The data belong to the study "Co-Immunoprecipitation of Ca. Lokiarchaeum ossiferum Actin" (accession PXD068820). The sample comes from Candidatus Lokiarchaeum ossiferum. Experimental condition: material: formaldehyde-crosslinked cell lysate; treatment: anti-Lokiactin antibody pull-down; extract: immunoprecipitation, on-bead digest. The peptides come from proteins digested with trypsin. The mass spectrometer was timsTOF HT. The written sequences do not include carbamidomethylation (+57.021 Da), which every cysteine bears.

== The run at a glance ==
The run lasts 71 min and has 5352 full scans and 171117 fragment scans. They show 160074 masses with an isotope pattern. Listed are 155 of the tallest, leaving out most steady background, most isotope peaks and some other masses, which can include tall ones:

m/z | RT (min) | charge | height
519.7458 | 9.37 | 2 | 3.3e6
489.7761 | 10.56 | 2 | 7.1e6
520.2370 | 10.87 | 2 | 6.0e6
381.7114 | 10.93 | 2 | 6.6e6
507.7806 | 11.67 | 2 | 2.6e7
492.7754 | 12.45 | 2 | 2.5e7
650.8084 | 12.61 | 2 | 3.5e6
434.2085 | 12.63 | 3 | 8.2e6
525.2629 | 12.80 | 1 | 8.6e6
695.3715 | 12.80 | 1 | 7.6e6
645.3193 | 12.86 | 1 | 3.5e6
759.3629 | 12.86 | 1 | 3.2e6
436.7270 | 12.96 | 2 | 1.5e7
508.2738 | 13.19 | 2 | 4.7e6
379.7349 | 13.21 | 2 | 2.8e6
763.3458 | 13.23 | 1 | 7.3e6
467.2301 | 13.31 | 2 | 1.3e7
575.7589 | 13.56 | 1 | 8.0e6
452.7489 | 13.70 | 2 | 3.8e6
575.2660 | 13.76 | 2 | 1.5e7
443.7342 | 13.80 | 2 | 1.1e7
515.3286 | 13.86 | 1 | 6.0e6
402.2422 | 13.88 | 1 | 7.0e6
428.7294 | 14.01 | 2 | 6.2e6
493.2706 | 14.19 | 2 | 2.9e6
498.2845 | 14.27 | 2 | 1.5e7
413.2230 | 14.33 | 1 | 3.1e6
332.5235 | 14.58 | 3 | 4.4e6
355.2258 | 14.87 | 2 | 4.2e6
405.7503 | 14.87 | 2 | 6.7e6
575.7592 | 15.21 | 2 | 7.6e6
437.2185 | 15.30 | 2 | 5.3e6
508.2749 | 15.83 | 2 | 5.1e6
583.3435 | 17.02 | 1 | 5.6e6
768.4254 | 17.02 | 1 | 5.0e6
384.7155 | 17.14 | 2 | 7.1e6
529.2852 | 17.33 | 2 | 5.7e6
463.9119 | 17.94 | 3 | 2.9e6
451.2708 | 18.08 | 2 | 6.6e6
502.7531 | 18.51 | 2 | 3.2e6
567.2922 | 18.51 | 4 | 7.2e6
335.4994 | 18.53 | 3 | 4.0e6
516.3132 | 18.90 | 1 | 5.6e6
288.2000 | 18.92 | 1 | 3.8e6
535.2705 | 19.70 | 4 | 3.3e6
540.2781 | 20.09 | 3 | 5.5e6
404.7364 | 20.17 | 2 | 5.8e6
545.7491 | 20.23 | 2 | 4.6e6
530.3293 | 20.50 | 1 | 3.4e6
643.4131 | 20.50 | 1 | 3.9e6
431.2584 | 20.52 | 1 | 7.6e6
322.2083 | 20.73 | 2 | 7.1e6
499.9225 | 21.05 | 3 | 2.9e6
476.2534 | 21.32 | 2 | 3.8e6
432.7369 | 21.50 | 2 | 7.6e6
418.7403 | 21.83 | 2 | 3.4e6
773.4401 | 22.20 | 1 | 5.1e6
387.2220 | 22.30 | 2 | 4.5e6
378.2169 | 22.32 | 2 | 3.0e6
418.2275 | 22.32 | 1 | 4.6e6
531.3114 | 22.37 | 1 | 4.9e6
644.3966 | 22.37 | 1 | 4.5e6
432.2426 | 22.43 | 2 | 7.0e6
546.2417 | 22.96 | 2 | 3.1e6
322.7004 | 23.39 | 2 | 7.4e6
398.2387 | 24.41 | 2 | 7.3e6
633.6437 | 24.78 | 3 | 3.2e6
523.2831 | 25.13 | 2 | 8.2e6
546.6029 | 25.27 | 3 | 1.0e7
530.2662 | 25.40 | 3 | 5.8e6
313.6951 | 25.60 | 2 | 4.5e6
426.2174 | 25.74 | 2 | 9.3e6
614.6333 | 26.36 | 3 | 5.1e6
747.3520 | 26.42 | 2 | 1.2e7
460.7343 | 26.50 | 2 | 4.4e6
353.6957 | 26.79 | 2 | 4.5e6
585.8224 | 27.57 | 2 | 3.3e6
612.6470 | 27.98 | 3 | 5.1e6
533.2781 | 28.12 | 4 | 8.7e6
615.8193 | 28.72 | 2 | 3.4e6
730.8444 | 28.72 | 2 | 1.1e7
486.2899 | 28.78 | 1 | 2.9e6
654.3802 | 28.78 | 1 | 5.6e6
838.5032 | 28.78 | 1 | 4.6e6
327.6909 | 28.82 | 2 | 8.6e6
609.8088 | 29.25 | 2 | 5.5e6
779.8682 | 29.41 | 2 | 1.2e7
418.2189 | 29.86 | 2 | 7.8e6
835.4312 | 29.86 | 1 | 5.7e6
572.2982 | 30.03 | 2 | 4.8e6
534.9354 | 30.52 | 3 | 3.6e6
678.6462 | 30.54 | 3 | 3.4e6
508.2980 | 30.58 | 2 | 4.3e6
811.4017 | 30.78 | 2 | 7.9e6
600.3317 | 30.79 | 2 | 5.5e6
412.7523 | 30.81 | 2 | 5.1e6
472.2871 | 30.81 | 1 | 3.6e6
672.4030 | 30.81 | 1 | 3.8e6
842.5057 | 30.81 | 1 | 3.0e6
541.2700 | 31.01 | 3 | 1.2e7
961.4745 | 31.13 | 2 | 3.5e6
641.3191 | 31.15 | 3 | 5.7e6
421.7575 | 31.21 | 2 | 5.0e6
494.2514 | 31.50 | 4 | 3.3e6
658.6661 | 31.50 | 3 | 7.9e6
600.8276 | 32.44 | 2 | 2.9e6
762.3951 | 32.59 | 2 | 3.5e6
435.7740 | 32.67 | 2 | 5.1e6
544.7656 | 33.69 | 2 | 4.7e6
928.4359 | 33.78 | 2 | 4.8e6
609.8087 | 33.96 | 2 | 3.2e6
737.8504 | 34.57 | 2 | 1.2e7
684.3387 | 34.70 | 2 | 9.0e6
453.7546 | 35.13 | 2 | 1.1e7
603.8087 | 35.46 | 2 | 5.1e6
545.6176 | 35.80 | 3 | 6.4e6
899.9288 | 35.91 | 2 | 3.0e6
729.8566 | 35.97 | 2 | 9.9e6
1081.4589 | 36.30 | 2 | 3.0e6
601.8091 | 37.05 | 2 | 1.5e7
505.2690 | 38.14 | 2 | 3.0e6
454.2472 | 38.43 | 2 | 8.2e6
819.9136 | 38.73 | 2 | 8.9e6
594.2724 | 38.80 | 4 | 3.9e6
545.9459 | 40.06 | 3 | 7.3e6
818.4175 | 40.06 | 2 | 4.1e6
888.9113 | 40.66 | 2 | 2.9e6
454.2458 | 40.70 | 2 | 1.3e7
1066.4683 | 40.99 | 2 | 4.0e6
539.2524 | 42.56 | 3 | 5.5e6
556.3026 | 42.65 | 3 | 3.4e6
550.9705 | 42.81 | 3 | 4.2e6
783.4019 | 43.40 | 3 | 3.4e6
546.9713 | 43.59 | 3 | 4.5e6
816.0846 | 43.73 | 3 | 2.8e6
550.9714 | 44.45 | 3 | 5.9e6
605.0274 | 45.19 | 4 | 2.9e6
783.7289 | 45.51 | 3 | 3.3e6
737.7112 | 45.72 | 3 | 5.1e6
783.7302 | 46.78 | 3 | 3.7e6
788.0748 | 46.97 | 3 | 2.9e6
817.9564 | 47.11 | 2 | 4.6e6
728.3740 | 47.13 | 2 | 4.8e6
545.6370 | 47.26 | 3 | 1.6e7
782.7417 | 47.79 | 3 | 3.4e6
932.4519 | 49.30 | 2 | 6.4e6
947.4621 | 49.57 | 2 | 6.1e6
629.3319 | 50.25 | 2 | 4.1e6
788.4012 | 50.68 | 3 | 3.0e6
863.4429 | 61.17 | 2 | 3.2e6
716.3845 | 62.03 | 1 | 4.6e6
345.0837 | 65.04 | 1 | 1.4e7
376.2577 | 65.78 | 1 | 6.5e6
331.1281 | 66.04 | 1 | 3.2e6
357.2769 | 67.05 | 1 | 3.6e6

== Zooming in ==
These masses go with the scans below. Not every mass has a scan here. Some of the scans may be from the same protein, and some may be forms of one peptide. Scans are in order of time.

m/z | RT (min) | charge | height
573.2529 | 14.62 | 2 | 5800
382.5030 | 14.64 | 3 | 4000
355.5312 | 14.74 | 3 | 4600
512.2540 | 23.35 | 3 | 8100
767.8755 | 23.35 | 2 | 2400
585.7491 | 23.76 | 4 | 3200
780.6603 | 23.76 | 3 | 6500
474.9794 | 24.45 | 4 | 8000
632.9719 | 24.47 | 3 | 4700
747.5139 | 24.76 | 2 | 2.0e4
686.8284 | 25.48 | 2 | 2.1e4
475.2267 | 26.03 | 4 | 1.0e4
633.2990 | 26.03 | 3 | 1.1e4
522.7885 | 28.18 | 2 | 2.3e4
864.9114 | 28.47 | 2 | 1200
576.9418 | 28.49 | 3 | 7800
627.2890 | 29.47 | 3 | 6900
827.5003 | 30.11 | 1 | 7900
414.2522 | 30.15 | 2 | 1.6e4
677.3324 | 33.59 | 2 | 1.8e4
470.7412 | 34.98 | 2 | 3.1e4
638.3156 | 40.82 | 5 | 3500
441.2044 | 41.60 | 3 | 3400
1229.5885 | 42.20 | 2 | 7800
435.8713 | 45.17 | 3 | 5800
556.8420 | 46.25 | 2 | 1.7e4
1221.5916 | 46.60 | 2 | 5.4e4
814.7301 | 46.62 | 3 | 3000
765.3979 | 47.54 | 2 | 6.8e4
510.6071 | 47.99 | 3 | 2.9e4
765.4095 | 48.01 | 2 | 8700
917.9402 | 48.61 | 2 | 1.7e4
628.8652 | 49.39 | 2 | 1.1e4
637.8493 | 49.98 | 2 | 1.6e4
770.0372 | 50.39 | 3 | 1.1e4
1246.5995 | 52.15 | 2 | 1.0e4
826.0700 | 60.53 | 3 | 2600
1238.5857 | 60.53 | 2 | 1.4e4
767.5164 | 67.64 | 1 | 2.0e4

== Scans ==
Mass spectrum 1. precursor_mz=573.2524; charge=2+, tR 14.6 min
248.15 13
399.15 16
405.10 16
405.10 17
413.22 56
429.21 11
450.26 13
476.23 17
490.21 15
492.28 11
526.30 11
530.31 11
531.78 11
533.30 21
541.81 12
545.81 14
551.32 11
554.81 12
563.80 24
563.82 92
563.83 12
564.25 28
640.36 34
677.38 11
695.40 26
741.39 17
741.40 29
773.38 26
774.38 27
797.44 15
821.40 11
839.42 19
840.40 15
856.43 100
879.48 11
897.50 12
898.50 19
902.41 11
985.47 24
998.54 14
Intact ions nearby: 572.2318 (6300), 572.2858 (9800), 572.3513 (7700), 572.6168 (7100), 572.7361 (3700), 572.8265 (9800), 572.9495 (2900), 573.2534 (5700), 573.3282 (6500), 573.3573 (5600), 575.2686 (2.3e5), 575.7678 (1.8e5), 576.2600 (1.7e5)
Proposed peptide: CEDTNLTHR (99%)
From: Adenylate kinase (adk, A0ABY6HNS1)
What each peak is: 413.22 y(3)+, 526.30 y(4)+, 640.36 y(5)+, 741.40 y(6)+, 856.43 y(7)+, 985.47 y(8)+, 405.10 b(3)+, 839.42 y(7)-NH3+, 564.25 prec-H2O++

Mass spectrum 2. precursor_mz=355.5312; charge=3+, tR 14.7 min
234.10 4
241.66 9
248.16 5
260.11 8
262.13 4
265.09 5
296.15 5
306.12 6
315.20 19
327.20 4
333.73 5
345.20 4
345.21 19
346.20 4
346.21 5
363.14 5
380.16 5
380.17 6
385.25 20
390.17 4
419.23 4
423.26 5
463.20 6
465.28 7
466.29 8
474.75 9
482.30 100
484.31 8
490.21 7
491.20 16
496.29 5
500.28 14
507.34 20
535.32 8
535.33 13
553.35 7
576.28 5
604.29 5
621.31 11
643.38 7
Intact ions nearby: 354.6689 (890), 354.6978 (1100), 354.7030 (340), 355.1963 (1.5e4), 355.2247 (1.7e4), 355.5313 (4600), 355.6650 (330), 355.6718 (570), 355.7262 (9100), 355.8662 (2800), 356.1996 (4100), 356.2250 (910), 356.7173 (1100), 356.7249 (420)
Proposed peptide: VQGHGQIPTK (90%)
From: Chaperone protein DnaJ (NEF87_001380, A0ABY6HNV9)
What each peak is: 248.16 y(2)+, 345.21 y(3)+, 643.38 y(6)+, 419.23 y(8)++, 327.20 y(3)-H2O+, 474.75 y(9)-NH3++

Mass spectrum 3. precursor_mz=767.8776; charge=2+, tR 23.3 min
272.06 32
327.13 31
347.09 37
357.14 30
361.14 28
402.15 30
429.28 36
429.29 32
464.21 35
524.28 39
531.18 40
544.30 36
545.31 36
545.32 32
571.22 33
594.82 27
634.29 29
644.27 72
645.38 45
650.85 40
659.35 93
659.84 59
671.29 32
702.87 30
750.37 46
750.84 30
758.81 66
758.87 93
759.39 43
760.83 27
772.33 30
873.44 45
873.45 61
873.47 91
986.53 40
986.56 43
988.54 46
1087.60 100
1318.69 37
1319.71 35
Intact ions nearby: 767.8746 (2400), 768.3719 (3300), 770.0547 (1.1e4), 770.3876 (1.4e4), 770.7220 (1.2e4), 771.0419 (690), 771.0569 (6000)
Proposed peptide: GCETTIETVDGPKK (99%)
From: Chaperone protein DnaJ (NEF87_001380, A0ABY6HNV9)
What each peak is: 429.28 y(4)+, 544.30 y(5)+, 873.47 y(8)+, 986.56 y(9)+, 1087.60 y(10)+, 594.82 y(11)++, 659.35 y(12)++, 650.85 y(12)-NH3++, 531.18 b(5)-H2O+, 644.27 b(6)-H2O+, 758.87 prec-H2O++

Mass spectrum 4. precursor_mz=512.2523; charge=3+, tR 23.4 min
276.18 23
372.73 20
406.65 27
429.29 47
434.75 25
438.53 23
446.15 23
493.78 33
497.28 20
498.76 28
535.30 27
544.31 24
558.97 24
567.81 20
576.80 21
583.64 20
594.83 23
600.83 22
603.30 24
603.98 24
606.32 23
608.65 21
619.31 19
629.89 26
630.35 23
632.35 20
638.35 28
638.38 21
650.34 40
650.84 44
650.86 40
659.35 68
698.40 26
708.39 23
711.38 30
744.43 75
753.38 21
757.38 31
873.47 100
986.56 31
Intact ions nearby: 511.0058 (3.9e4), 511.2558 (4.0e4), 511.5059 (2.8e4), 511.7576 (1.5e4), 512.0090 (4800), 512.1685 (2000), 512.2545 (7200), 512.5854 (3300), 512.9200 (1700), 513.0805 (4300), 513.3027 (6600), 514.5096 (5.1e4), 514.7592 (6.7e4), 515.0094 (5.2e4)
Same neutral mass as scan 3, in a different charge state and at about the same time. Shared peaks include scan 3's y(4)+, y(5)+, y(8)+, y(9)+, y(11)++ and y(12)++.
Proposed peptide: GCETTIETVDGPKK (99%)
From: Chaperone protein DnaJ (NEF87_001380, A0ABY6HNV9)
What each peak is: 429.29 y(4)+, 544.31 y(5)+, 744.43 y(7)+, 873.47 y(8)+, 986.56 y(9)+, 493.78 y(9)++, 594.83 y(11)++, 659.35 y(12)++, 535.30 y(10)-H2O++, 650.34 y(12)-H2O++, 650.84 y(12)-NH3++

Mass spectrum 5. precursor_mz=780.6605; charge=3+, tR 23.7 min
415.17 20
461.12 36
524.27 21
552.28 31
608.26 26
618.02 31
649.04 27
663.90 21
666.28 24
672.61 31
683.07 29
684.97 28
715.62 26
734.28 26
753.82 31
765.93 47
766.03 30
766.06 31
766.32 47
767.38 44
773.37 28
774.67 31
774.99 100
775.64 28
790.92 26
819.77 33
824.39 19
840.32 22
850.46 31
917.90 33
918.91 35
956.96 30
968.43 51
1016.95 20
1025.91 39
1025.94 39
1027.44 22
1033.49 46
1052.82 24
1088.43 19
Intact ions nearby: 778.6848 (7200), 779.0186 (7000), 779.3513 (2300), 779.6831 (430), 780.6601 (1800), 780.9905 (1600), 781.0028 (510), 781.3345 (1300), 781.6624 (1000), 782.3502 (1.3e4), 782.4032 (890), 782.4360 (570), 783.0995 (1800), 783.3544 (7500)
Proposed peptide: CEDTNLTHRSDDNEETFEK (90%)
From: Adenylate kinase (adk, A0ABY6HNS1)
What each peak is: 524.27 y(4)+, 753.82 y(12)++, 917.90 y(15)++, 968.43 y(16)++, 1025.94 y(17)++, 1016.95 y(17)-H2O++, 1088.43 b(18)-H2O++, 774.99 prec-NH3+++

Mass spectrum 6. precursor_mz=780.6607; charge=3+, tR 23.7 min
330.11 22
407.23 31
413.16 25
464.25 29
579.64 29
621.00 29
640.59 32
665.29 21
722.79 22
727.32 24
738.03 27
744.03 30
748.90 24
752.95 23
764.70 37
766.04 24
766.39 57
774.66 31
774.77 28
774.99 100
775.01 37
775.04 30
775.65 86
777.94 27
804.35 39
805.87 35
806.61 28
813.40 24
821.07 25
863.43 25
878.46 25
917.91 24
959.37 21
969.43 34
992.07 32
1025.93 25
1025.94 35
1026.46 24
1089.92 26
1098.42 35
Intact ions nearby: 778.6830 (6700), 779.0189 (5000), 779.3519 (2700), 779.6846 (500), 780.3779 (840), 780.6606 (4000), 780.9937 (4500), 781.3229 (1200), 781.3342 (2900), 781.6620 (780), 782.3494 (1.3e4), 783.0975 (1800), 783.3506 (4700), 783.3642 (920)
Proposed peptide: CEDTNLTHRSDDNEETFEK (90%)
From: Adenylate kinase (adk, A0ABY6HNS1)
What each peak is: 804.35 y(13)++, 917.91 y(15)++, 1025.94 y(17)++, 727.32 y(18)+++, 665.29 b(11)++, 722.79 b(12)++, 959.37 b(16)++, 774.66 prec-H2O+++, 774.99 prec-NH3+++

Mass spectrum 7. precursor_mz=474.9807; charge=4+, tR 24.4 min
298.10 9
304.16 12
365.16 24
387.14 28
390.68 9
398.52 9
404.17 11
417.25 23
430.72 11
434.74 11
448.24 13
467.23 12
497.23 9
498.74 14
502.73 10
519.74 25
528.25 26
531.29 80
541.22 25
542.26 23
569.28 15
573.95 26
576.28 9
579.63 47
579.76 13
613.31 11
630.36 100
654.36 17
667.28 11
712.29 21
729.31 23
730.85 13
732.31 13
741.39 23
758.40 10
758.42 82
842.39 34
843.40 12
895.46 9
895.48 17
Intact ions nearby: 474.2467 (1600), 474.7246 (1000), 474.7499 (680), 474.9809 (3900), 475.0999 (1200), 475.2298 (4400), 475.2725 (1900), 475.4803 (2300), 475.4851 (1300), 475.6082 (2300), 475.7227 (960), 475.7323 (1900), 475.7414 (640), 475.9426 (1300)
Proposed peptide: CSRPGNGICHQVNLER (99%)
From: 3-isopropylmalate dehydratase large subunit (NEF87_000074, A0ABY6HMI2)
What each peak is: 304.16 y(2)+, 417.25 y(3)+, 531.29 y(4)+, 630.36 y(5)+, 758.42 y(6)+, 895.48 y(7)+, 448.24 y(7)++, 528.25 y(8)++, 613.31 y(10)++, 579.63 y(15)+++, 404.17 b(3)+, 729.31 b(7)+, 365.16 b(7)++, 842.39 b(8)+, 741.39 y(6)-NH3+, 519.74 y(8)-NH3++, 576.28 y(9)-NH3++, 387.14 b(3)-NH3+, 541.22 b(5)-NH3+, 712.29 b(7)-NH3+, 732.31 b(13)-NH3++, 298.10 int(CH)

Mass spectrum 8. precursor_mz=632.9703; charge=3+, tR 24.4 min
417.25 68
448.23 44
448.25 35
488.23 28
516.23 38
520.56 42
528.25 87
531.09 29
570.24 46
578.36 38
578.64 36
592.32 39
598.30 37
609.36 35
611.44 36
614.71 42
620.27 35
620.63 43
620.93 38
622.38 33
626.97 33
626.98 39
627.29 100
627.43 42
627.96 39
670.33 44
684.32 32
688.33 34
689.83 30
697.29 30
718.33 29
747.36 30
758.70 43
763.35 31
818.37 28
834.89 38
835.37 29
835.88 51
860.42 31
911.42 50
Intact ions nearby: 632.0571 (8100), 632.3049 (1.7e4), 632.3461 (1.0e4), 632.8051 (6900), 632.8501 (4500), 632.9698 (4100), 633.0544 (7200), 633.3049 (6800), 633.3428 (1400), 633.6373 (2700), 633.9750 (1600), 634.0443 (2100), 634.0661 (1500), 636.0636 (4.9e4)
The same neutral mass as scan 7, at another charge and at about the same time. Shared peaks include scan 7's y(3)+, y(7)++ and y(8)++.
Proposed peptide: CSRPGNGICHQVNLER (90%)
From: 3-isopropylmalate dehydratase large subunit (NEF87_000074, A0ABY6HMI2)
What each peak is: 417.25 y(3)+, 448.25 y(7)++, 528.25 y(8)++, 670.33 y(11)++, 747.36 y(13)++, 570.24 b(10)++, 689.83 y(12)-H2O++, 860.42 y(15)-NH3++, 626.97 prec-H2O+++, 627.29 prec-NH3+++

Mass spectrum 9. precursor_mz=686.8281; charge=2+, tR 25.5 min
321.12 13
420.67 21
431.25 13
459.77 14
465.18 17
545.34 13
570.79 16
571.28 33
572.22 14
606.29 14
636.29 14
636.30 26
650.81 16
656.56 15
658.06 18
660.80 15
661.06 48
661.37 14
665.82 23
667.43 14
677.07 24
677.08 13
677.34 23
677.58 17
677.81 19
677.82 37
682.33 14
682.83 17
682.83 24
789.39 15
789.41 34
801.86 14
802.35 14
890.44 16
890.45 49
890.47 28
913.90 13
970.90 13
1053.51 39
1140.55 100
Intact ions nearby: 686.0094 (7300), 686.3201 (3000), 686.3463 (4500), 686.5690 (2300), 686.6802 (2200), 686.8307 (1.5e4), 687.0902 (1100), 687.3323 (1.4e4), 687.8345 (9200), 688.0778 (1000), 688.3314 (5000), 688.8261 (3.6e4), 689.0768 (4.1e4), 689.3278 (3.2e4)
Proposed peptide: TMSYTEDELRK (99%)
From: Adenylate kinase (adk, A0ABY6HNS1)
What each peak is: 545.34 y(4)+, 789.41 y(6)+, 890.45 y(7)+, 1053.51 y(8)+, 1140.55 y(9)+, 570.79 y(9)++, 636.30 y(10)++, 465.18 b(4)-H2O+, 677.82 prec-H2O++

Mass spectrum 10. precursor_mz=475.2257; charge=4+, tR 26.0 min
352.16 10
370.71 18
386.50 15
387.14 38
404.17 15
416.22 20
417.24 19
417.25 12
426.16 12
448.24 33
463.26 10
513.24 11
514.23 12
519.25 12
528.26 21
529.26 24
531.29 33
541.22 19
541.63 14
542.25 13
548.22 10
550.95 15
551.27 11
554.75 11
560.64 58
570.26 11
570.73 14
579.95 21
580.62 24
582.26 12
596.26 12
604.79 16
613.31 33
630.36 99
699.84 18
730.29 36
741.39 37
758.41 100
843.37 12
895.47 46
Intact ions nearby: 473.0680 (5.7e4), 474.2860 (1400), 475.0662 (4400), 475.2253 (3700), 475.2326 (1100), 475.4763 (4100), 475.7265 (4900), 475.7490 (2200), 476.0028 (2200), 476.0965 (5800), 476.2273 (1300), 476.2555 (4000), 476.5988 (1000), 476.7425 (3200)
Compared with scan 7, the neutral mass is about 0.98 Da heavier. Recurring here: that scan's y(3)+, y(4)+, y(5)+, y(6)+, y(7)+, y(7)++, y(8)++ and y(10)++. Shifted by that mass, divided by the ion's charge: that scan's b(7)+ to 730.29, b(8)+ to 843.37, y(15)+++ to 579.95.
Proposed peptide: CSRPGN(deam)GICHQVNLER (95%)
From: 3-isopropylmalate dehydratase large subunit (NEF87_000074, A0ABY6HMI2)
What each peak is: 417.25 y(3)+, 531.29 y(4)+, 630.36 y(5)+, 758.41 y(6)+, 895.47 y(7)+, 448.24 y(7)++, 528.26 y(8)++, 613.31 y(10)++, 550.95 y(14)+++, 579.95 y(15)+++, 404.17 b(3)+, 730.29 b(7)+, 843.37 b(8)+, 570.73 b(10)++, 741.39 y(6)-NH3+, 370.71 y(6)-H2O++, 519.25 y(8)-H2O++, 604.79 y(10)-NH3++, 387.14 b(3)-NH3+, 541.22 b(5)-NH3+

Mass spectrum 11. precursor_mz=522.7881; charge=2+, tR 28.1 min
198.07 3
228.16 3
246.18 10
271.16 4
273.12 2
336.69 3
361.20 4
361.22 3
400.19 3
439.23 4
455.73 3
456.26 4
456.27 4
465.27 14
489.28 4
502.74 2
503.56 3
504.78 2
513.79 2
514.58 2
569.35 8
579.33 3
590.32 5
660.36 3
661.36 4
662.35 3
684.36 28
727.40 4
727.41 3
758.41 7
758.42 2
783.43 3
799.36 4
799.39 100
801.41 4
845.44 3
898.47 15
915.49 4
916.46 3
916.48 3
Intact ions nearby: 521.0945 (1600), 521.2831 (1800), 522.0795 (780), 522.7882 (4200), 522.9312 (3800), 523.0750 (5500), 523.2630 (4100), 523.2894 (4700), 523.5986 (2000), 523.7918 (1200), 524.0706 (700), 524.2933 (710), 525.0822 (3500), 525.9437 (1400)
Proposed peptide: DRIALDDVK (99%)
From: Adenylate kinase (adk, A0ABY6HNS1)
What each peak is: 246.18 y(2)+, 361.20 y(3)+, 660.36 y(6)+, 465.27 y(8)++, 456.26 b(4)+, 569.35 b(5)+, 684.36 b(6)+, 799.39 b(7)+, 898.47 b(8)+, 456.27 y(8)-H2O++, 439.23 b(4)-NH3+, 513.79 prec-H2O++
Further peaks fit a co-eluting peptide: LSSPATLNSR/2 at m/z 523.29, with 489.28 y(4)+, 590.32 y(5)+, 661.36 y(6)+, 758.41 y(7)+, 845.44 y(8)+

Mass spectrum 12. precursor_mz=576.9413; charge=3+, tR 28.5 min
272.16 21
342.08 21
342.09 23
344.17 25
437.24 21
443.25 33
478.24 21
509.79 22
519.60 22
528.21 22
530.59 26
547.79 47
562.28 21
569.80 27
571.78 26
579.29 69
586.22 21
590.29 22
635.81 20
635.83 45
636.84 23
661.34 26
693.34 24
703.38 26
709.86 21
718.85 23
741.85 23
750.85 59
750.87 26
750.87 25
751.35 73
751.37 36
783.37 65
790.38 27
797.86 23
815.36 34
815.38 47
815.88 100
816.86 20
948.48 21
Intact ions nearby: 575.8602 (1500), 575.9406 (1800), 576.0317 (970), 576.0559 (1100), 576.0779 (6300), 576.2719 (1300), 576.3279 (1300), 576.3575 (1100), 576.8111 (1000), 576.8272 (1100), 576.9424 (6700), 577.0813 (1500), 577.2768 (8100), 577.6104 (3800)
Proposed peptide: VEDDITTDHIM(ox)PAGAK (99%)
From: 3-isopropylmalate dehydratase large subunit (NEF87_000074, A0ABY6HMI2)
What each peak is: 443.25 y(5)+, 590.29 y(6)+, 703.38 y(7)+, 478.24 y(9)++, 579.29 y(11)++, 635.83 y(12)++, 693.34 y(13)++, 750.85 y(14)++, 815.38 y(15)++, 661.34 y(13)-CH4SO++, 741.85 y(14)-H2O++, 783.37 y(15)-CH4SO++, 751.35 y(14)++ isotope

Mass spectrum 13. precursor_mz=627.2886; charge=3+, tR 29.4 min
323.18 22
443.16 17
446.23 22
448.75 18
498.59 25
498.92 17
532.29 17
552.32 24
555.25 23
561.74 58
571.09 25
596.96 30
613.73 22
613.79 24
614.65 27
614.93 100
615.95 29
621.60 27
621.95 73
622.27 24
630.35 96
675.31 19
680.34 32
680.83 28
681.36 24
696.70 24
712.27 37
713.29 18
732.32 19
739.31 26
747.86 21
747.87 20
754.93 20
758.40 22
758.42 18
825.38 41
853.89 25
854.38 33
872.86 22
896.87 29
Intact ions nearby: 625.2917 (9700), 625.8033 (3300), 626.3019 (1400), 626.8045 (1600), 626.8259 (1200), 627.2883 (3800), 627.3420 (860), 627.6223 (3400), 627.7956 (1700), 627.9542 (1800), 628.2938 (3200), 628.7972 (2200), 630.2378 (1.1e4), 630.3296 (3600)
Proposed peptide: CSRPGN(-nh3)GICHQVNLER (35%)
From: 3-isopropylmalate dehydratase large subunit (NEF87_000074, A0ABY6HMI2), if the peptide is right
What each peak is: 630.35 y(5)+, 758.42 y(6)+, 825.38 b(8)+, 561.74 b(10)++, 675.31 b(12)++, 732.32 b(13)++

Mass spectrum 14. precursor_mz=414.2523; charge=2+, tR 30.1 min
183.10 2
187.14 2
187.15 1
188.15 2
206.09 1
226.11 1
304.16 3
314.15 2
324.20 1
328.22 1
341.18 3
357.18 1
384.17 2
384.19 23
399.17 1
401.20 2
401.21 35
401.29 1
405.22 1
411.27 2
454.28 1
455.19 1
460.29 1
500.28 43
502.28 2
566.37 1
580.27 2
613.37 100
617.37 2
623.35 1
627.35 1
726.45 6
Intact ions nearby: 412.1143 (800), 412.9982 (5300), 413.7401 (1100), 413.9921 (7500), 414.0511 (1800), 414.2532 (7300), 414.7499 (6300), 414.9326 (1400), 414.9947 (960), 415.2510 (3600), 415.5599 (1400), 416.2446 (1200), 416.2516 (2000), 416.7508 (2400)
Proposed peptide: TLIVPER (99%)
From: 3-isopropylmalate dehydratase large subunit (NEF87_000074, A0ABY6HMI2)
What each peak is: 304.16 y(2)+, 401.21 y(3)+, 500.28 y(4)+, 613.37 y(5)+, 726.45 y(6)+, 328.22 b(3)+, 384.19 y(3)-NH3+, 187.15 a(2)+

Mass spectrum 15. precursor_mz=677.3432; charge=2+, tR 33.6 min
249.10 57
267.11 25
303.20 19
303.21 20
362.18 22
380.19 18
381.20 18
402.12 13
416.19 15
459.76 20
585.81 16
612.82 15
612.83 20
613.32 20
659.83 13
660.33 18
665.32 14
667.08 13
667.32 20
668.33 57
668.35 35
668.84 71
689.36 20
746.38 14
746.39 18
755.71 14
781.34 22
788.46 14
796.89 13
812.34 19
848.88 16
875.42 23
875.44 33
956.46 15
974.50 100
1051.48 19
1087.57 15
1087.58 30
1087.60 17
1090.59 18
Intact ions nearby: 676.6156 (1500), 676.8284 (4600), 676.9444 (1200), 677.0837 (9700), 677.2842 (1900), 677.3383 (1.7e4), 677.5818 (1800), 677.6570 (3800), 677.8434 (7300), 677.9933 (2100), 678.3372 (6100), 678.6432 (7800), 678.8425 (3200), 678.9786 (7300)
Proposed peptide: EHIVEGAWEVGK (99%)
From: 3-isopropylmalate dehydratase large subunit (NEF87_000074, A0ABY6HMI2)
What each peak is: 303.21 y(3)+, 689.36 y(6)+, 746.39 y(7)+, 875.42 y(8)+, 974.50 y(9)+, 1087.58 y(10)+, 612.82 y(11)++, 267.11 b(2)+, 380.19 b(3)+, 665.32 b(6)+, 1051.48 b(9)+, 956.46 y(9)-H2O+, 249.10 b(2)-H2O+, 362.18 b(3)-H2O+, 668.33 prec-H2O++, 668.84 prec-NH3++, 613.32 y(11)++ isotope

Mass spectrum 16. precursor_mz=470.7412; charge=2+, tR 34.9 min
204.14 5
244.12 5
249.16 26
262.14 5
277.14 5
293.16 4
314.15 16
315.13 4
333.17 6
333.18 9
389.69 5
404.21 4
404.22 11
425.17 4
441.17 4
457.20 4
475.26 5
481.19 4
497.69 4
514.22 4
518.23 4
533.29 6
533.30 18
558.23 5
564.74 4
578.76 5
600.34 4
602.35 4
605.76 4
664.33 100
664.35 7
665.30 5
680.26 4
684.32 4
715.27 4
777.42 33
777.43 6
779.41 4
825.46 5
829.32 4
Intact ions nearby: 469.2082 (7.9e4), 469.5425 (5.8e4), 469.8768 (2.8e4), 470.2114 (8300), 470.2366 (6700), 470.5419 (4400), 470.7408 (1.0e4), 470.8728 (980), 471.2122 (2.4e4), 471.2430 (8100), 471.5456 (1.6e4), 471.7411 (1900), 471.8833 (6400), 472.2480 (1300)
Proposed peptide: YLMSIADK (98%)
From: 3-isopropylmalate dehydratase large subunit (NEF87_000074, A0ABY6HMI2)
What each peak is: 262.14 y(2)+, 333.18 y(3)+, 533.29 y(5)+, 664.33 y(6)+, 777.42 y(7)+, 244.12 y(2)-H2O+, 249.16 a(2)+

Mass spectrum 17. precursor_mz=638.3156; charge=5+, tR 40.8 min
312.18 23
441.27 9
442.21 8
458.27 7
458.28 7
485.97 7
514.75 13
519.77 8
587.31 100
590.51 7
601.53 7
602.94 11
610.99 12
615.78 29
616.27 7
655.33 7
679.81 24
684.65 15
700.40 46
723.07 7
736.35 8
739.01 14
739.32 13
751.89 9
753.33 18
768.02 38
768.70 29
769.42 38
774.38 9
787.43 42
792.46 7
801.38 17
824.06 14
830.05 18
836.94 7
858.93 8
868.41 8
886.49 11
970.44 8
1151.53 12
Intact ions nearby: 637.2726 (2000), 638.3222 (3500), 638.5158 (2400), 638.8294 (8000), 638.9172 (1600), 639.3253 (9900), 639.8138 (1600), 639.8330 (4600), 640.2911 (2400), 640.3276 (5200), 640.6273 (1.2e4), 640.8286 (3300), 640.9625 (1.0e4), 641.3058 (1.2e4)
Proposed peptide: RVTTELSVSYIDHNTLQSDFKNPDDHR (99%)
From: 3-isopropylmalate dehydratase large subunit (NEF87_000074, A0ABY6HMI2)
What each peak is: 312.18 y(2)+, 753.33 y(6)+, 514.75 y(8)++, 615.78 y(10)++, 679.81 y(11)++, 736.35 y(12)++, 684.65 y(17)+++, 739.01 y(18)+++, 1151.53 y(19)++, 768.02 y(19)+++, 830.05 y(21)+++, 458.27 b(4)+, 587.31 b(5)+, 700.40 b(6)+, 787.43 b(7)+, 886.49 b(8)+, 858.93 b(15)++, 769.42 b(7)-H2O+

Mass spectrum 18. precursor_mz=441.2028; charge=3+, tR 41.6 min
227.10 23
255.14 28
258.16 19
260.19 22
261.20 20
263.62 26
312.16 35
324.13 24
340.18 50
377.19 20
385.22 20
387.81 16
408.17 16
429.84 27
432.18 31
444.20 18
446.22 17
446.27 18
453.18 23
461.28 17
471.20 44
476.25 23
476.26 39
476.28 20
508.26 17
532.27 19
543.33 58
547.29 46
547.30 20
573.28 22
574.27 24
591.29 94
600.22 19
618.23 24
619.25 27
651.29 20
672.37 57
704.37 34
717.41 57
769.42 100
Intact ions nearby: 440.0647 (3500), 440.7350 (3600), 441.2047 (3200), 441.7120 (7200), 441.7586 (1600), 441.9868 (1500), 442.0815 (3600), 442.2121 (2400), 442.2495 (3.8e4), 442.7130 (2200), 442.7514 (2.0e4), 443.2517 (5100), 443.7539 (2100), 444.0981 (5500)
Proposed peptide: EHGFM(ox)LDGFPR (99%)
From: Adenylate kinase (adk, A0ABY6HNS1)
What each peak is: 476.26 y(4)+, 591.29 y(5)+, 704.37 y(6)+, 324.13 b(3)+, 471.20 b(4)+, 618.23 b(5)+, 573.28 y(5)-H2O+, 453.18 b(4)-H2O+, 600.22 b(5)-H2O+

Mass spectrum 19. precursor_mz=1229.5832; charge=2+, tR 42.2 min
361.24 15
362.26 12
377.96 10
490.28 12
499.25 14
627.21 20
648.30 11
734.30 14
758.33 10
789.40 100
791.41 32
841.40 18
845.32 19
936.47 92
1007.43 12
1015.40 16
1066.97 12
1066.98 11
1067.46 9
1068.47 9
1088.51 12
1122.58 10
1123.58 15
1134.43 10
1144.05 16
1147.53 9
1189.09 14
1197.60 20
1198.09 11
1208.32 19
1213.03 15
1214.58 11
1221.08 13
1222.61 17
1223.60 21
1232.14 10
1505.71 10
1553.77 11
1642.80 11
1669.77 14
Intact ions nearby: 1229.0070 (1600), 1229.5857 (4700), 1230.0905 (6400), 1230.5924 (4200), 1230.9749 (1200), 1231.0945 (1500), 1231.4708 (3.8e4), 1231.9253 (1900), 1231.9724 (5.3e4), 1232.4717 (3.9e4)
Proposed peptide: ATITNM(ox)GAETGATTSVFPSDEITK (90%)
From: 3-isopropylmalate dehydratase large subunit (NEF87_000074, A0ABY6HMI2)
What each peak is: 490.28 y(4)+, 789.40 y(7)+, 936.47 y(8)+, 1122.58 y(10)+, 1223.60 y(11)+, 1553.77 y(15)+, 648.30 b(6)+, 1669.77 b(17)+, 1221.08 prec-NH3++

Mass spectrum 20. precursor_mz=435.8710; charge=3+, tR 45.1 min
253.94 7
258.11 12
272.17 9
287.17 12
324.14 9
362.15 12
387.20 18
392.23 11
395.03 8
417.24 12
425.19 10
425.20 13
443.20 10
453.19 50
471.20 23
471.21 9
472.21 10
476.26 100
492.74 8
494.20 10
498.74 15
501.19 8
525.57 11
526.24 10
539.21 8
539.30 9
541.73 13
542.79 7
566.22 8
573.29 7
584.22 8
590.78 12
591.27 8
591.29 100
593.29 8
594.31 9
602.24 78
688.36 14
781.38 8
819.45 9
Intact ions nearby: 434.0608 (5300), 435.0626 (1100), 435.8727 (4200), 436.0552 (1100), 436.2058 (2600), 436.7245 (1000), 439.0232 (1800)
Compared with scan 18, the neutral mass is about 16.00 Da lighter. Shared peaks include that scan's b(3)+, b(4)+, y(4)+ and y(5)+. Moved by the same mass: that scan's b(5)+ to 602.24.
Proposed peptide: EHGFMLDGFPR (99%)
From: Adenylate kinase (adk, A0ABY6HNS1)
What each peak is: 272.17 y(2)+, 476.26 y(4)+, 591.29 y(5)+, 324.14 b(3)+, 471.20 b(4)+, 602.24 b(5)+, 573.29 y(5)-H2O+, 453.19 b(4)-H2O+, 584.22 b(5)-H2O+

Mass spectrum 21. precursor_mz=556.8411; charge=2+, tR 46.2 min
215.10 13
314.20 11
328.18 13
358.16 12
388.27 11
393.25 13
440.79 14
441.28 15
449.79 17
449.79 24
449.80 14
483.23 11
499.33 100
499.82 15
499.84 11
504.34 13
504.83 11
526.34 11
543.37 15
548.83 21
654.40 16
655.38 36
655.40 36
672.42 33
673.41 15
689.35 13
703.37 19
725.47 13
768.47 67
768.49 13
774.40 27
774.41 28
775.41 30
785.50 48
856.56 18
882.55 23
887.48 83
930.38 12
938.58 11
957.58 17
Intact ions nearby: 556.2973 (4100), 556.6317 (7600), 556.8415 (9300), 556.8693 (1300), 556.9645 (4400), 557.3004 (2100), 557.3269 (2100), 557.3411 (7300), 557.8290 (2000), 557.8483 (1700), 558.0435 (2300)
Proposed peptide: DVILEVLRR (99%)
From: 3-isopropylmalate dehydratase large subunit (NEF87_000074, A0ABY6HMI2)
What each peak is: 543.37 y(4)+, 672.42 y(5)+, 785.50 y(6)+, 393.25 y(6)++, 449.79 y(7)++, 499.33 y(8)++, 215.10 b(2)+, 328.18 b(3)+, 938.58 b(8)+, 314.20 y(2)-NH3+, 526.34 y(4)-NH3+, 654.40 y(5)-H2O+, 655.38 y(5)-NH3+, 768.47 y(6)-NH3+, 440.79 y(7)-H2O++, 441.28 y(7)-NH3++

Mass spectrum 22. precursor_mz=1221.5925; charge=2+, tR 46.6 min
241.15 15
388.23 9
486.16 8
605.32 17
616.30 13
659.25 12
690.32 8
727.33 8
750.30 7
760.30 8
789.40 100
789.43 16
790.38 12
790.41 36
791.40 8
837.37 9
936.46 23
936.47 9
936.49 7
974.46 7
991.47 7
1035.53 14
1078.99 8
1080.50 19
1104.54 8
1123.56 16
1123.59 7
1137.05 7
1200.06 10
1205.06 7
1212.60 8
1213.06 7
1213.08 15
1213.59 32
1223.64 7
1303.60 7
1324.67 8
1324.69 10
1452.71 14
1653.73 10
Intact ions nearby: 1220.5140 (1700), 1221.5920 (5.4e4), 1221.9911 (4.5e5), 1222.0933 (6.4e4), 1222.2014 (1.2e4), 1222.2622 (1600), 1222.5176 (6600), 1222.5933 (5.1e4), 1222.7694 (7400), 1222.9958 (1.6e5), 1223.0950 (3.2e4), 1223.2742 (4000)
Proposed peptide: ATITNMGAETGATTSVFPSDEITK (90%)
From: 3-isopropylmalate dehydratase large subunit (NEF87_000074, A0ABY6HMI2)
What each peak is: 605.32 y(5)+, 789.40 y(7)+, 936.47 y(8)+, 1035.53 y(9)+, 1324.67 y(12)+, 1452.71 y(14)+, 1078.99 y(21)++, 1104.54 y(10)-H2O+, 1303.60 b(14)-NH3+, 1212.60 prec-H2O++, 1213.08 prec-NH3++, 1213.59 prec-NH3++ isotope

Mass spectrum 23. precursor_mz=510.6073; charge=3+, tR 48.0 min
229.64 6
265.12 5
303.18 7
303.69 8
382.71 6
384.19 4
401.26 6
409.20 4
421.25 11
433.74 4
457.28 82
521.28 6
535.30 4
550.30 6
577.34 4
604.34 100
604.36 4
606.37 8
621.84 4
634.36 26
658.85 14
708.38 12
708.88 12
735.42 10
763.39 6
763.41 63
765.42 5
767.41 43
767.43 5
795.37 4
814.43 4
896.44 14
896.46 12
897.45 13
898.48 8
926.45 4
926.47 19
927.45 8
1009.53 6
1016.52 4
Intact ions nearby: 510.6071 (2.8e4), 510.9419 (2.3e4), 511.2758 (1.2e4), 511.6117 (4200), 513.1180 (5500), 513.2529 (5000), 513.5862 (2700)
Proposed peptide: GGVGHILEYFGPGVK (99%)
From: 3-isopropylmalate dehydratase large subunit (NEF87_000074, A0ABY6HMI2)
What each peak is: 457.28 y(5)+, 604.34 y(6)+, 767.41 y(7)+, 896.46 y(8)+, 1009.53 y(9)+, 658.85 y(12)++, 708.38 y(13)++, 521.28 b(6)+, 634.36 b(7)+, 763.41 b(8)+, 926.47 b(9)+, 606.37 a(7)+, 421.25 int(GHIL), 708.88 y(13)++ isotope

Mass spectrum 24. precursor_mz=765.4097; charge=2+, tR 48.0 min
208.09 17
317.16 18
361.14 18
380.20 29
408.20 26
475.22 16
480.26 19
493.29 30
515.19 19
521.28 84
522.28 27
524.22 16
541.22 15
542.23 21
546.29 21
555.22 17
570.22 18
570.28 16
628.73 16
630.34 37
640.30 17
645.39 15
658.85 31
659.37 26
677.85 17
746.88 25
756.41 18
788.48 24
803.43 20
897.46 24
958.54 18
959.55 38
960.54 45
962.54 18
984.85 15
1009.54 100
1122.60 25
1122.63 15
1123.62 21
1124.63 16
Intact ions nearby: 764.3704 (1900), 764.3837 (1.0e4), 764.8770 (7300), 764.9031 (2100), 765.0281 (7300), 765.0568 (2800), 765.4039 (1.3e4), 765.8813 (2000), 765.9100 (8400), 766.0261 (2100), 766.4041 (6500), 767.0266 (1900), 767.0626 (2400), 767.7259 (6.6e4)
Same neutral mass as scan 23, at another charge and at about the same time. Shared peaks include scan 23's b(6)+, y(9)+ and y(12)++.
Proposed peptide: GGVGHILEYFGPGVK (90%)
From: 3-isopropylmalate dehydratase large subunit (NEF87_000074, A0ABY6HMI2)
What each peak is: 1009.54 y(9)+, 1122.63 y(10)+, 630.34 y(11)++, 658.85 y(12)++, 408.20 b(5)+, 521.28 b(6)+, 380.20 a(5)+, 493.29 a(6)+, 756.41 prec-H2O++

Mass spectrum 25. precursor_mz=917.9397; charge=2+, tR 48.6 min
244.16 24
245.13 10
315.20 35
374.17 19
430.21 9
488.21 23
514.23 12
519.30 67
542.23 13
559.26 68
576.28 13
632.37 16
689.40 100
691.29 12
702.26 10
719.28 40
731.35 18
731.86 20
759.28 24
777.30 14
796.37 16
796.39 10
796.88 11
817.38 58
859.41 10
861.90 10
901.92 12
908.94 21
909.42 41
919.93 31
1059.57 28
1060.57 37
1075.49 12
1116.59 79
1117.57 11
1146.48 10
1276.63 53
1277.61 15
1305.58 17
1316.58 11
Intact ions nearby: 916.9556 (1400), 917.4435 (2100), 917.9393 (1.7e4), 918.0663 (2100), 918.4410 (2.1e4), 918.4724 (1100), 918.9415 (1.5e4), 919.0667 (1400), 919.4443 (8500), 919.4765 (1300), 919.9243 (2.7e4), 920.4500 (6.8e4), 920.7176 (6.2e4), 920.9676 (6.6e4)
Proposed peptide: MLENACGPCIGIGFAPK (99%)
From: 3-isopropylmalate dehydratase large subunit (NEF87_000074, A0ABY6HMI2)
What each peak is: 244.16 y(2)+, 315.20 y(3)+, 519.30 y(5)+, 632.37 y(6)+, 689.40 y(7)+, 1059.57 y(10)+, 1116.59 y(11)+, 1276.63 y(12)+, 731.35 y(14)++, 245.13 b(2)+, 374.17 b(3)+, 488.21 b(4)+, 559.26 b(5)+, 719.28 b(6)+, 1146.48 b(10)+, 1316.58 b(12)+, 542.23 b(5)-NH3+, 702.26 b(6)-NH3+, 759.28 b(7)-NH3+, 691.29 a(6)+, 908.94 prec-H2O++, 909.42 prec-NH3++, 731.86 y(14)++ isotope, 1060.57 y(10)+ isotope

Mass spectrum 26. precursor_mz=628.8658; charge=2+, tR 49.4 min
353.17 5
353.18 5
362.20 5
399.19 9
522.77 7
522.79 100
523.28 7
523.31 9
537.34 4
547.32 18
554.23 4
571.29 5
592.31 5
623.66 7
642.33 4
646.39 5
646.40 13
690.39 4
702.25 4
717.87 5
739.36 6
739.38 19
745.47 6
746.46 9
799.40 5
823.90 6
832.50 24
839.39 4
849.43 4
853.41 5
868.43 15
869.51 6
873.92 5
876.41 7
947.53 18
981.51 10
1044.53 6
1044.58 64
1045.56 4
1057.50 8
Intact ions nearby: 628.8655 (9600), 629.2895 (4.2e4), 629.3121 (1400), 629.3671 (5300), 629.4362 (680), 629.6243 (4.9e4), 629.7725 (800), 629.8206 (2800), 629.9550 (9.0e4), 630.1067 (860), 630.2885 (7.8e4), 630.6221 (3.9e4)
Proposed peptide: LVPDSVVIGMVK (99%)
From: Adenylate kinase (adk, A0ABY6HNS1)
What each peak is: 547.32 y(5)+, 646.40 y(6)+, 745.47 y(7)+, 832.50 y(8)+, 947.53 y(9)+, 1044.58 y(10)+, 522.79 y(10)++, 399.19 int(VPDS)

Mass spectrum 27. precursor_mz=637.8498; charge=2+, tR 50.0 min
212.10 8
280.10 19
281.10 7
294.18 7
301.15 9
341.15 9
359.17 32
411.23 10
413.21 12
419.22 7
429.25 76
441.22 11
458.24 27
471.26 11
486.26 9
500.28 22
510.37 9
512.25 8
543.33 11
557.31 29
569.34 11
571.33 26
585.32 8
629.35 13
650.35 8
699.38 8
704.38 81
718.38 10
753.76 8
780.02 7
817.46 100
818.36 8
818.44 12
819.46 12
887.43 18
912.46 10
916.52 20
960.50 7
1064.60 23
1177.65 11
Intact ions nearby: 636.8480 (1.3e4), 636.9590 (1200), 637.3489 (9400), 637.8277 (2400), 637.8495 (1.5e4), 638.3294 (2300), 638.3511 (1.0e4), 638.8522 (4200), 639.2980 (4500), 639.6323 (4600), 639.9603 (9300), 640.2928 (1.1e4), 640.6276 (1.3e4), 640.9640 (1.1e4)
Proposed peptide: PNFVLFGAPGAGK (99%)
From: Adenylate kinase (adk, A0ABY6HNS1)
What each peak is: 429.25 y(5)+, 500.28 y(6)+, 557.31 y(7)+, 704.38 y(8)+, 817.46 y(9)+, 916.52 y(10)+, 1177.65 y(12)+, 212.10 b(2)+, 359.17 b(3)+, 458.24 b(4)+, 571.33 b(5)+, 718.38 b(6)+, 441.22 b(4)-NH3+, 543.33 a(5)+

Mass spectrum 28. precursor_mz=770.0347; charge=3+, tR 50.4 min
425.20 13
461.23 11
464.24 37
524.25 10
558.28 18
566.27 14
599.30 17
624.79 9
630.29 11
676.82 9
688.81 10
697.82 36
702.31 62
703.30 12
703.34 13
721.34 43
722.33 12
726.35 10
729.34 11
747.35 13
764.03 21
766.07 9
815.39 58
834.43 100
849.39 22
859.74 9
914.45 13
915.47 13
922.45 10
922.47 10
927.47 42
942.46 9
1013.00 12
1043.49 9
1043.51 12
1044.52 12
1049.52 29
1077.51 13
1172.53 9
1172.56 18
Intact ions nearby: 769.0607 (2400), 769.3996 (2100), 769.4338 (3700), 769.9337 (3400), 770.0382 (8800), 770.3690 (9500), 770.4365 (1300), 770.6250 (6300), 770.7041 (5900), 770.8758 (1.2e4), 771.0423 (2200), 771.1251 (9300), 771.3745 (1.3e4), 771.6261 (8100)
Proposed peptide: RWNTYLSQSEEVINYYDK (99%)
From: Adenylate kinase (adk, A0ABY6HNS1)
What each peak is: 425.20 y(3)+, 702.31 y(5)+, 815.39 y(6)+, 914.45 y(7)+, 1043.51 y(8)+, 1172.56 y(9)+, 630.29 y(10)++, 558.28 b(4)+, 721.34 b(5)+, 834.43 b(6)+, 461.23 b(7)++, 1049.52 b(8)+, 697.82 b(11)++, 747.35 b(12)++, 942.46 b(15)++, 703.34 b(5)-H2O+, 624.79 b(10)-NH3++, 688.81 b(11)-H2O++, 764.03 prec-H2O+++, 1044.52 y(8)+ isotope

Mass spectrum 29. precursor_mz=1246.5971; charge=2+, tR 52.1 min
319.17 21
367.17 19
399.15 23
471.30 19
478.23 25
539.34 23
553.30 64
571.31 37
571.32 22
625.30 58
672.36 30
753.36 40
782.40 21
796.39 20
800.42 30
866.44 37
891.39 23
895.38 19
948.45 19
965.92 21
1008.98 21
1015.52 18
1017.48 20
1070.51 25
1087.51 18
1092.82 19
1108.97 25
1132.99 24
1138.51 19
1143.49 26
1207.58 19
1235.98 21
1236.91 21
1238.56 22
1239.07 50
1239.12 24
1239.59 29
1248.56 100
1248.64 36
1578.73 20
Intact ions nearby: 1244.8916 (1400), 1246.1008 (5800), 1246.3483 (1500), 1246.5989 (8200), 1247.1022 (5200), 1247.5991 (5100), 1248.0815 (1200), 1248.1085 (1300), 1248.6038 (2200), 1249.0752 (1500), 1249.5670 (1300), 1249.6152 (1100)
Proposed peptide: IDQTLTQDATGTM(ox)AYLQFEAMK (90%)
From: 3-isopropylmalate dehydratase large subunit (NEF87_000074, A0ABY6HMI2)
What each peak is: 478.23 y(4)+, 625.30 y(5)+, 753.36 y(6)+, 866.44 y(7)+, 571.31 b(5)+, 672.36 b(6)+, 800.42 b(7)+, 1087.51 b(10)+, 1008.98 y(18)-H2O++, 553.30 b(5)-H2O+, 782.40 b(7)-H2O+, 1070.51 b(10)-NH3+

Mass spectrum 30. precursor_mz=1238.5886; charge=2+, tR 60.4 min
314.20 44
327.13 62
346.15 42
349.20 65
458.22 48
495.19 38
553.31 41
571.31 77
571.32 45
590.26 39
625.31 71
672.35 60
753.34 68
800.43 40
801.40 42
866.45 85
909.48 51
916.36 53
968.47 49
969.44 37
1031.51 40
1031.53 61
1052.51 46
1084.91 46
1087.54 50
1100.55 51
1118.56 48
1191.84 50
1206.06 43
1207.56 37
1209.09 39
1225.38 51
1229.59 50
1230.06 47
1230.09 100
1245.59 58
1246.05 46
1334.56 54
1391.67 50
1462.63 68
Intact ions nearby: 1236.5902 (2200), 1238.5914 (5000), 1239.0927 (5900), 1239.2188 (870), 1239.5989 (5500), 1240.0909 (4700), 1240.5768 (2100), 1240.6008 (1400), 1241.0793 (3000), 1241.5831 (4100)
Compared with scan 29, this peptide measures about 16.02 Da lighter. Shared peaks include scan 29's b(5)+, b(6)+, b(7)+, y(5)+ and y(7)+.
Proposed peptide: IDQTLTQDATGTMAYLQFEAMK (90%)
From: 3-isopropylmalate dehydratase large subunit (NEF87_000074, A0ABY6HMI2)
What each peak is: 625.31 y(5)+, 866.45 y(7)+, 1100.55 y(9)+, 458.22 b(4)+, 571.31 b(5)+, 672.35 b(6)+, 800.43 b(7)+, 1087.54 b(10)+, 1245.59 b(12)+, 553.31 b(5)-H2O+, 968.47 b(9)-H2O+, 969.44 b(9)-NH3+, 1229.59 prec-H2O++, 1230.09 prec-NH3++

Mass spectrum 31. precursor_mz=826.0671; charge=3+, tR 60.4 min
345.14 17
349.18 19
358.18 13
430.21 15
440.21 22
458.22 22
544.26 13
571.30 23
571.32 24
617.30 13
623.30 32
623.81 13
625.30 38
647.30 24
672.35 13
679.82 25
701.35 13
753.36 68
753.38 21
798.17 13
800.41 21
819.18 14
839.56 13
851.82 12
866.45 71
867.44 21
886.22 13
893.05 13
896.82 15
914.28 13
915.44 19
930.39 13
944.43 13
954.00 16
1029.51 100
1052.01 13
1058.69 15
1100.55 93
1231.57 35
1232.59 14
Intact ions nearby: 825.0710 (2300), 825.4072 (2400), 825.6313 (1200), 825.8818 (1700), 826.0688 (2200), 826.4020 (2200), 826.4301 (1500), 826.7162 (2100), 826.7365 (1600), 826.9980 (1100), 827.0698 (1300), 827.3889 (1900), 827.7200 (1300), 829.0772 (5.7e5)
Same neutral mass as scan 30, at another charge and at about the same time. The peaks in common include scan 30's b(4)+, b(5)+, b(6)+, b(7)+, y(5)+, y(7)+ and y(9)+.
Proposed peptide: IDQTLTQDATGTMAYLQFEAMK (99%)
From: 3-isopropylmalate dehydratase large subunit (NEF87_000074, A0ABY6HMI2)
What each peak is: 349.18 y(3)+, 625.30 y(5)+, 753.36 y(6)+, 866.45 y(7)+, 1029.51 y(8)+, 1100.55 y(9)+, 1231.57 y(10)+, 458.22 b(4)+, 571.30 b(5)+, 672.35 b(6)+, 800.41 b(7)+, 915.44 b(8)+, 944.43 y(17)-H2O++, 1052.01 y(19)-NH3++, 440.21 b(4)-H2O+, 345.14 int(DQT)

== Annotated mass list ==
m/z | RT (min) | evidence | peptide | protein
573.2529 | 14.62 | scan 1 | CEDTNLTHR | adk
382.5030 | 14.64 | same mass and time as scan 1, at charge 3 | CEDTNLTHR | adk
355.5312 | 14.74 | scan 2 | VQGHGQIPTK | Chaperone protein DnaJ (A0ABY6HNV9)
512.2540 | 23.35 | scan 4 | GCETTIETVDGPKK | Chaperone protein DnaJ (A0ABY6HNV9)
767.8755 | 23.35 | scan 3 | GCETTIETVDGPKK | Chaperone protein DnaJ (A0ABY6HNV9)
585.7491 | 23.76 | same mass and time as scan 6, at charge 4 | CEDTNLTHRSDDNEETFEK | adk
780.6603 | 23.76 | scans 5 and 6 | CEDTNLTHRSDDNEETFEK | adk
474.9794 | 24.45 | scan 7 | CSRPGNGICHQVNLER | 3-isopropylmalate dehydratase large subunit (A0ABY6HMI2)
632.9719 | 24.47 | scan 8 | CSRPGNGICHQVNLER | 3-isopropylmalate dehydratase large subunit (A0ABY6HMI2)
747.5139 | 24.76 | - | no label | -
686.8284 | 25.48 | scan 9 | TMSYTEDELRK | adk
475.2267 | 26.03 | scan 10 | CSRPGN(deam)GICHQVNLER | 3-isopropylmalate dehydratase large subunit (A0ABY6HMI2)
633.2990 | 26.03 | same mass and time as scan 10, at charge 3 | CSRPGN(deam)GICHQVNLER | 3-isopropylmalate dehydratase large subunit (A0ABY6HMI2)
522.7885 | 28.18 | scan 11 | DRIALDDVK | adk
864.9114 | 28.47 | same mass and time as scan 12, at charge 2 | VEDDITTDHIM(ox)PAGAK | 3-isopropylmalate dehydratase large subunit (A0ABY6HMI2)
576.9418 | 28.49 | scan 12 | VEDDITTDHIM(ox)PAGAK | 3-isopropylmalate dehydratase large subunit (A0ABY6HMI2)
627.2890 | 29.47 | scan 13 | CSRPGN(-nh3)GICHQVNLER (only a guess) | 3-isopropylmalate dehydratase large subunit (A0ABY6HMI2), if the peptide is right
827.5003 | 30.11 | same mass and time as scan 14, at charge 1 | TLIVPER | 3-isopropylmalate dehydratase large subunit (A0ABY6HMI2)
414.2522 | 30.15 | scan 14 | TLIVPER | 3-isopropylmalate dehydratase large subunit (A0ABY6HMI2)
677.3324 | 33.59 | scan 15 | EHIVEGAWEVGK | 3-isopropylmalate dehydratase large subunit (A0ABY6HMI2)
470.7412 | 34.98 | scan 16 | YLMSIADK | 3-isopropylmalate dehydratase large subunit (A0ABY6HMI2)
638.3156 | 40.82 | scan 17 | RVTTELSVSYIDHNTLQSDFKNPDDHR | 3-isopropylmalate dehydratase large subunit (A0ABY6HMI2)
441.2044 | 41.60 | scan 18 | EHGFM(ox)LDGFPR | adk
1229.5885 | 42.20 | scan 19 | ATITNM(ox)GAETGATTSVFPSDEITK | 3-isopropylmalate dehydratase large subunit (A0ABY6HMI2)
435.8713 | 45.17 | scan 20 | EHGFMLDGFPR | adk
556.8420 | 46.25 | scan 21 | DVILEVLRR | 3-isopropylmalate dehydratase large subunit (A0ABY6HMI2)
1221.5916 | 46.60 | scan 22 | ATITNMGAETGATTSVFPSDEITK | 3-isopropylmalate dehydratase large subunit (A0ABY6HMI2)
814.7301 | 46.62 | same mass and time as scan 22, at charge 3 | ATITNMGAETGATTSVFPSDEITK | 3-isopropylmalate dehydratase large subunit (A0ABY6HMI2)
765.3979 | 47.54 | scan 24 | GGVGHILEYFGPGVK | 3-isopropylmalate dehydratase large subunit (A0ABY6HMI2)
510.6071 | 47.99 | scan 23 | GGVGHILEYFGPGVK | 3-isopropylmalate dehydratase large subunit (A0ABY6HMI2)
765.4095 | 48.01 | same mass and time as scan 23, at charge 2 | GGVGHILEYFGPGVK | 3-isopropylmalate dehydratase large subunit (A0ABY6HMI2)
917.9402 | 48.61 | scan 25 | MLENACGPCIGIGFAPK | 3-isopropylmalate dehydratase large subunit (A0ABY6HMI2)
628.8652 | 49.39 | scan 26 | LVPDSVVIGMVK | adk
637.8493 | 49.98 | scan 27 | PNFVLFGAPGAGK | adk
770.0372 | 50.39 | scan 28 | RWNTYLSQSEEVINYYDK | adk
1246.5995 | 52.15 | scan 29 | IDQTLTQDATGTM(ox)AYLQFEAMK | 3-isopropylmalate dehydratase large subunit (A0ABY6HMI2)
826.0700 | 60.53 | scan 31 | IDQTLTQDATGTMAYLQFEAMK | 3-isopropylmalate dehydratase large subunit (A0ABY6HMI2)
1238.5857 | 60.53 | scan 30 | IDQTLTQDATGTMAYLQFEAMK | 3-isopropylmalate dehydratase large subunit (A0ABY6HMI2)
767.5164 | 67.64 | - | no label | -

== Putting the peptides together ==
- Scans 1, 5, 6, 9, 11, 18, 20, 26, 27 and 28: 8 peptides of Adenylate kinase (adk, A0ABY6HNS1). These scans cover residues 2-14, 59-90, 152-188 and 201-211 of its 215 residues.
- Scans 2, 3 and 4: 2 peptides of Chaperone protein DnaJ (NEF87_001380, A0ABY6HNV9). These scans cover residues 239-248 and 288-301 of its 363 residues.
- Scans 7, 8, 10, 12, 14, 15, 16, 17, 19, 21, 22, 23, 24, 25, 29, 30 and 31: 11 peptides of 3-isopropylmalate dehydratase large subunit (NEF87_000074, A0ABY6HMI2). These scans cover residues 43-54, 60-81, 84-118, 123-138, 204-212, 217-262, 383-399 and 507-522 of its 675 residues. Scan 13 may belong here too.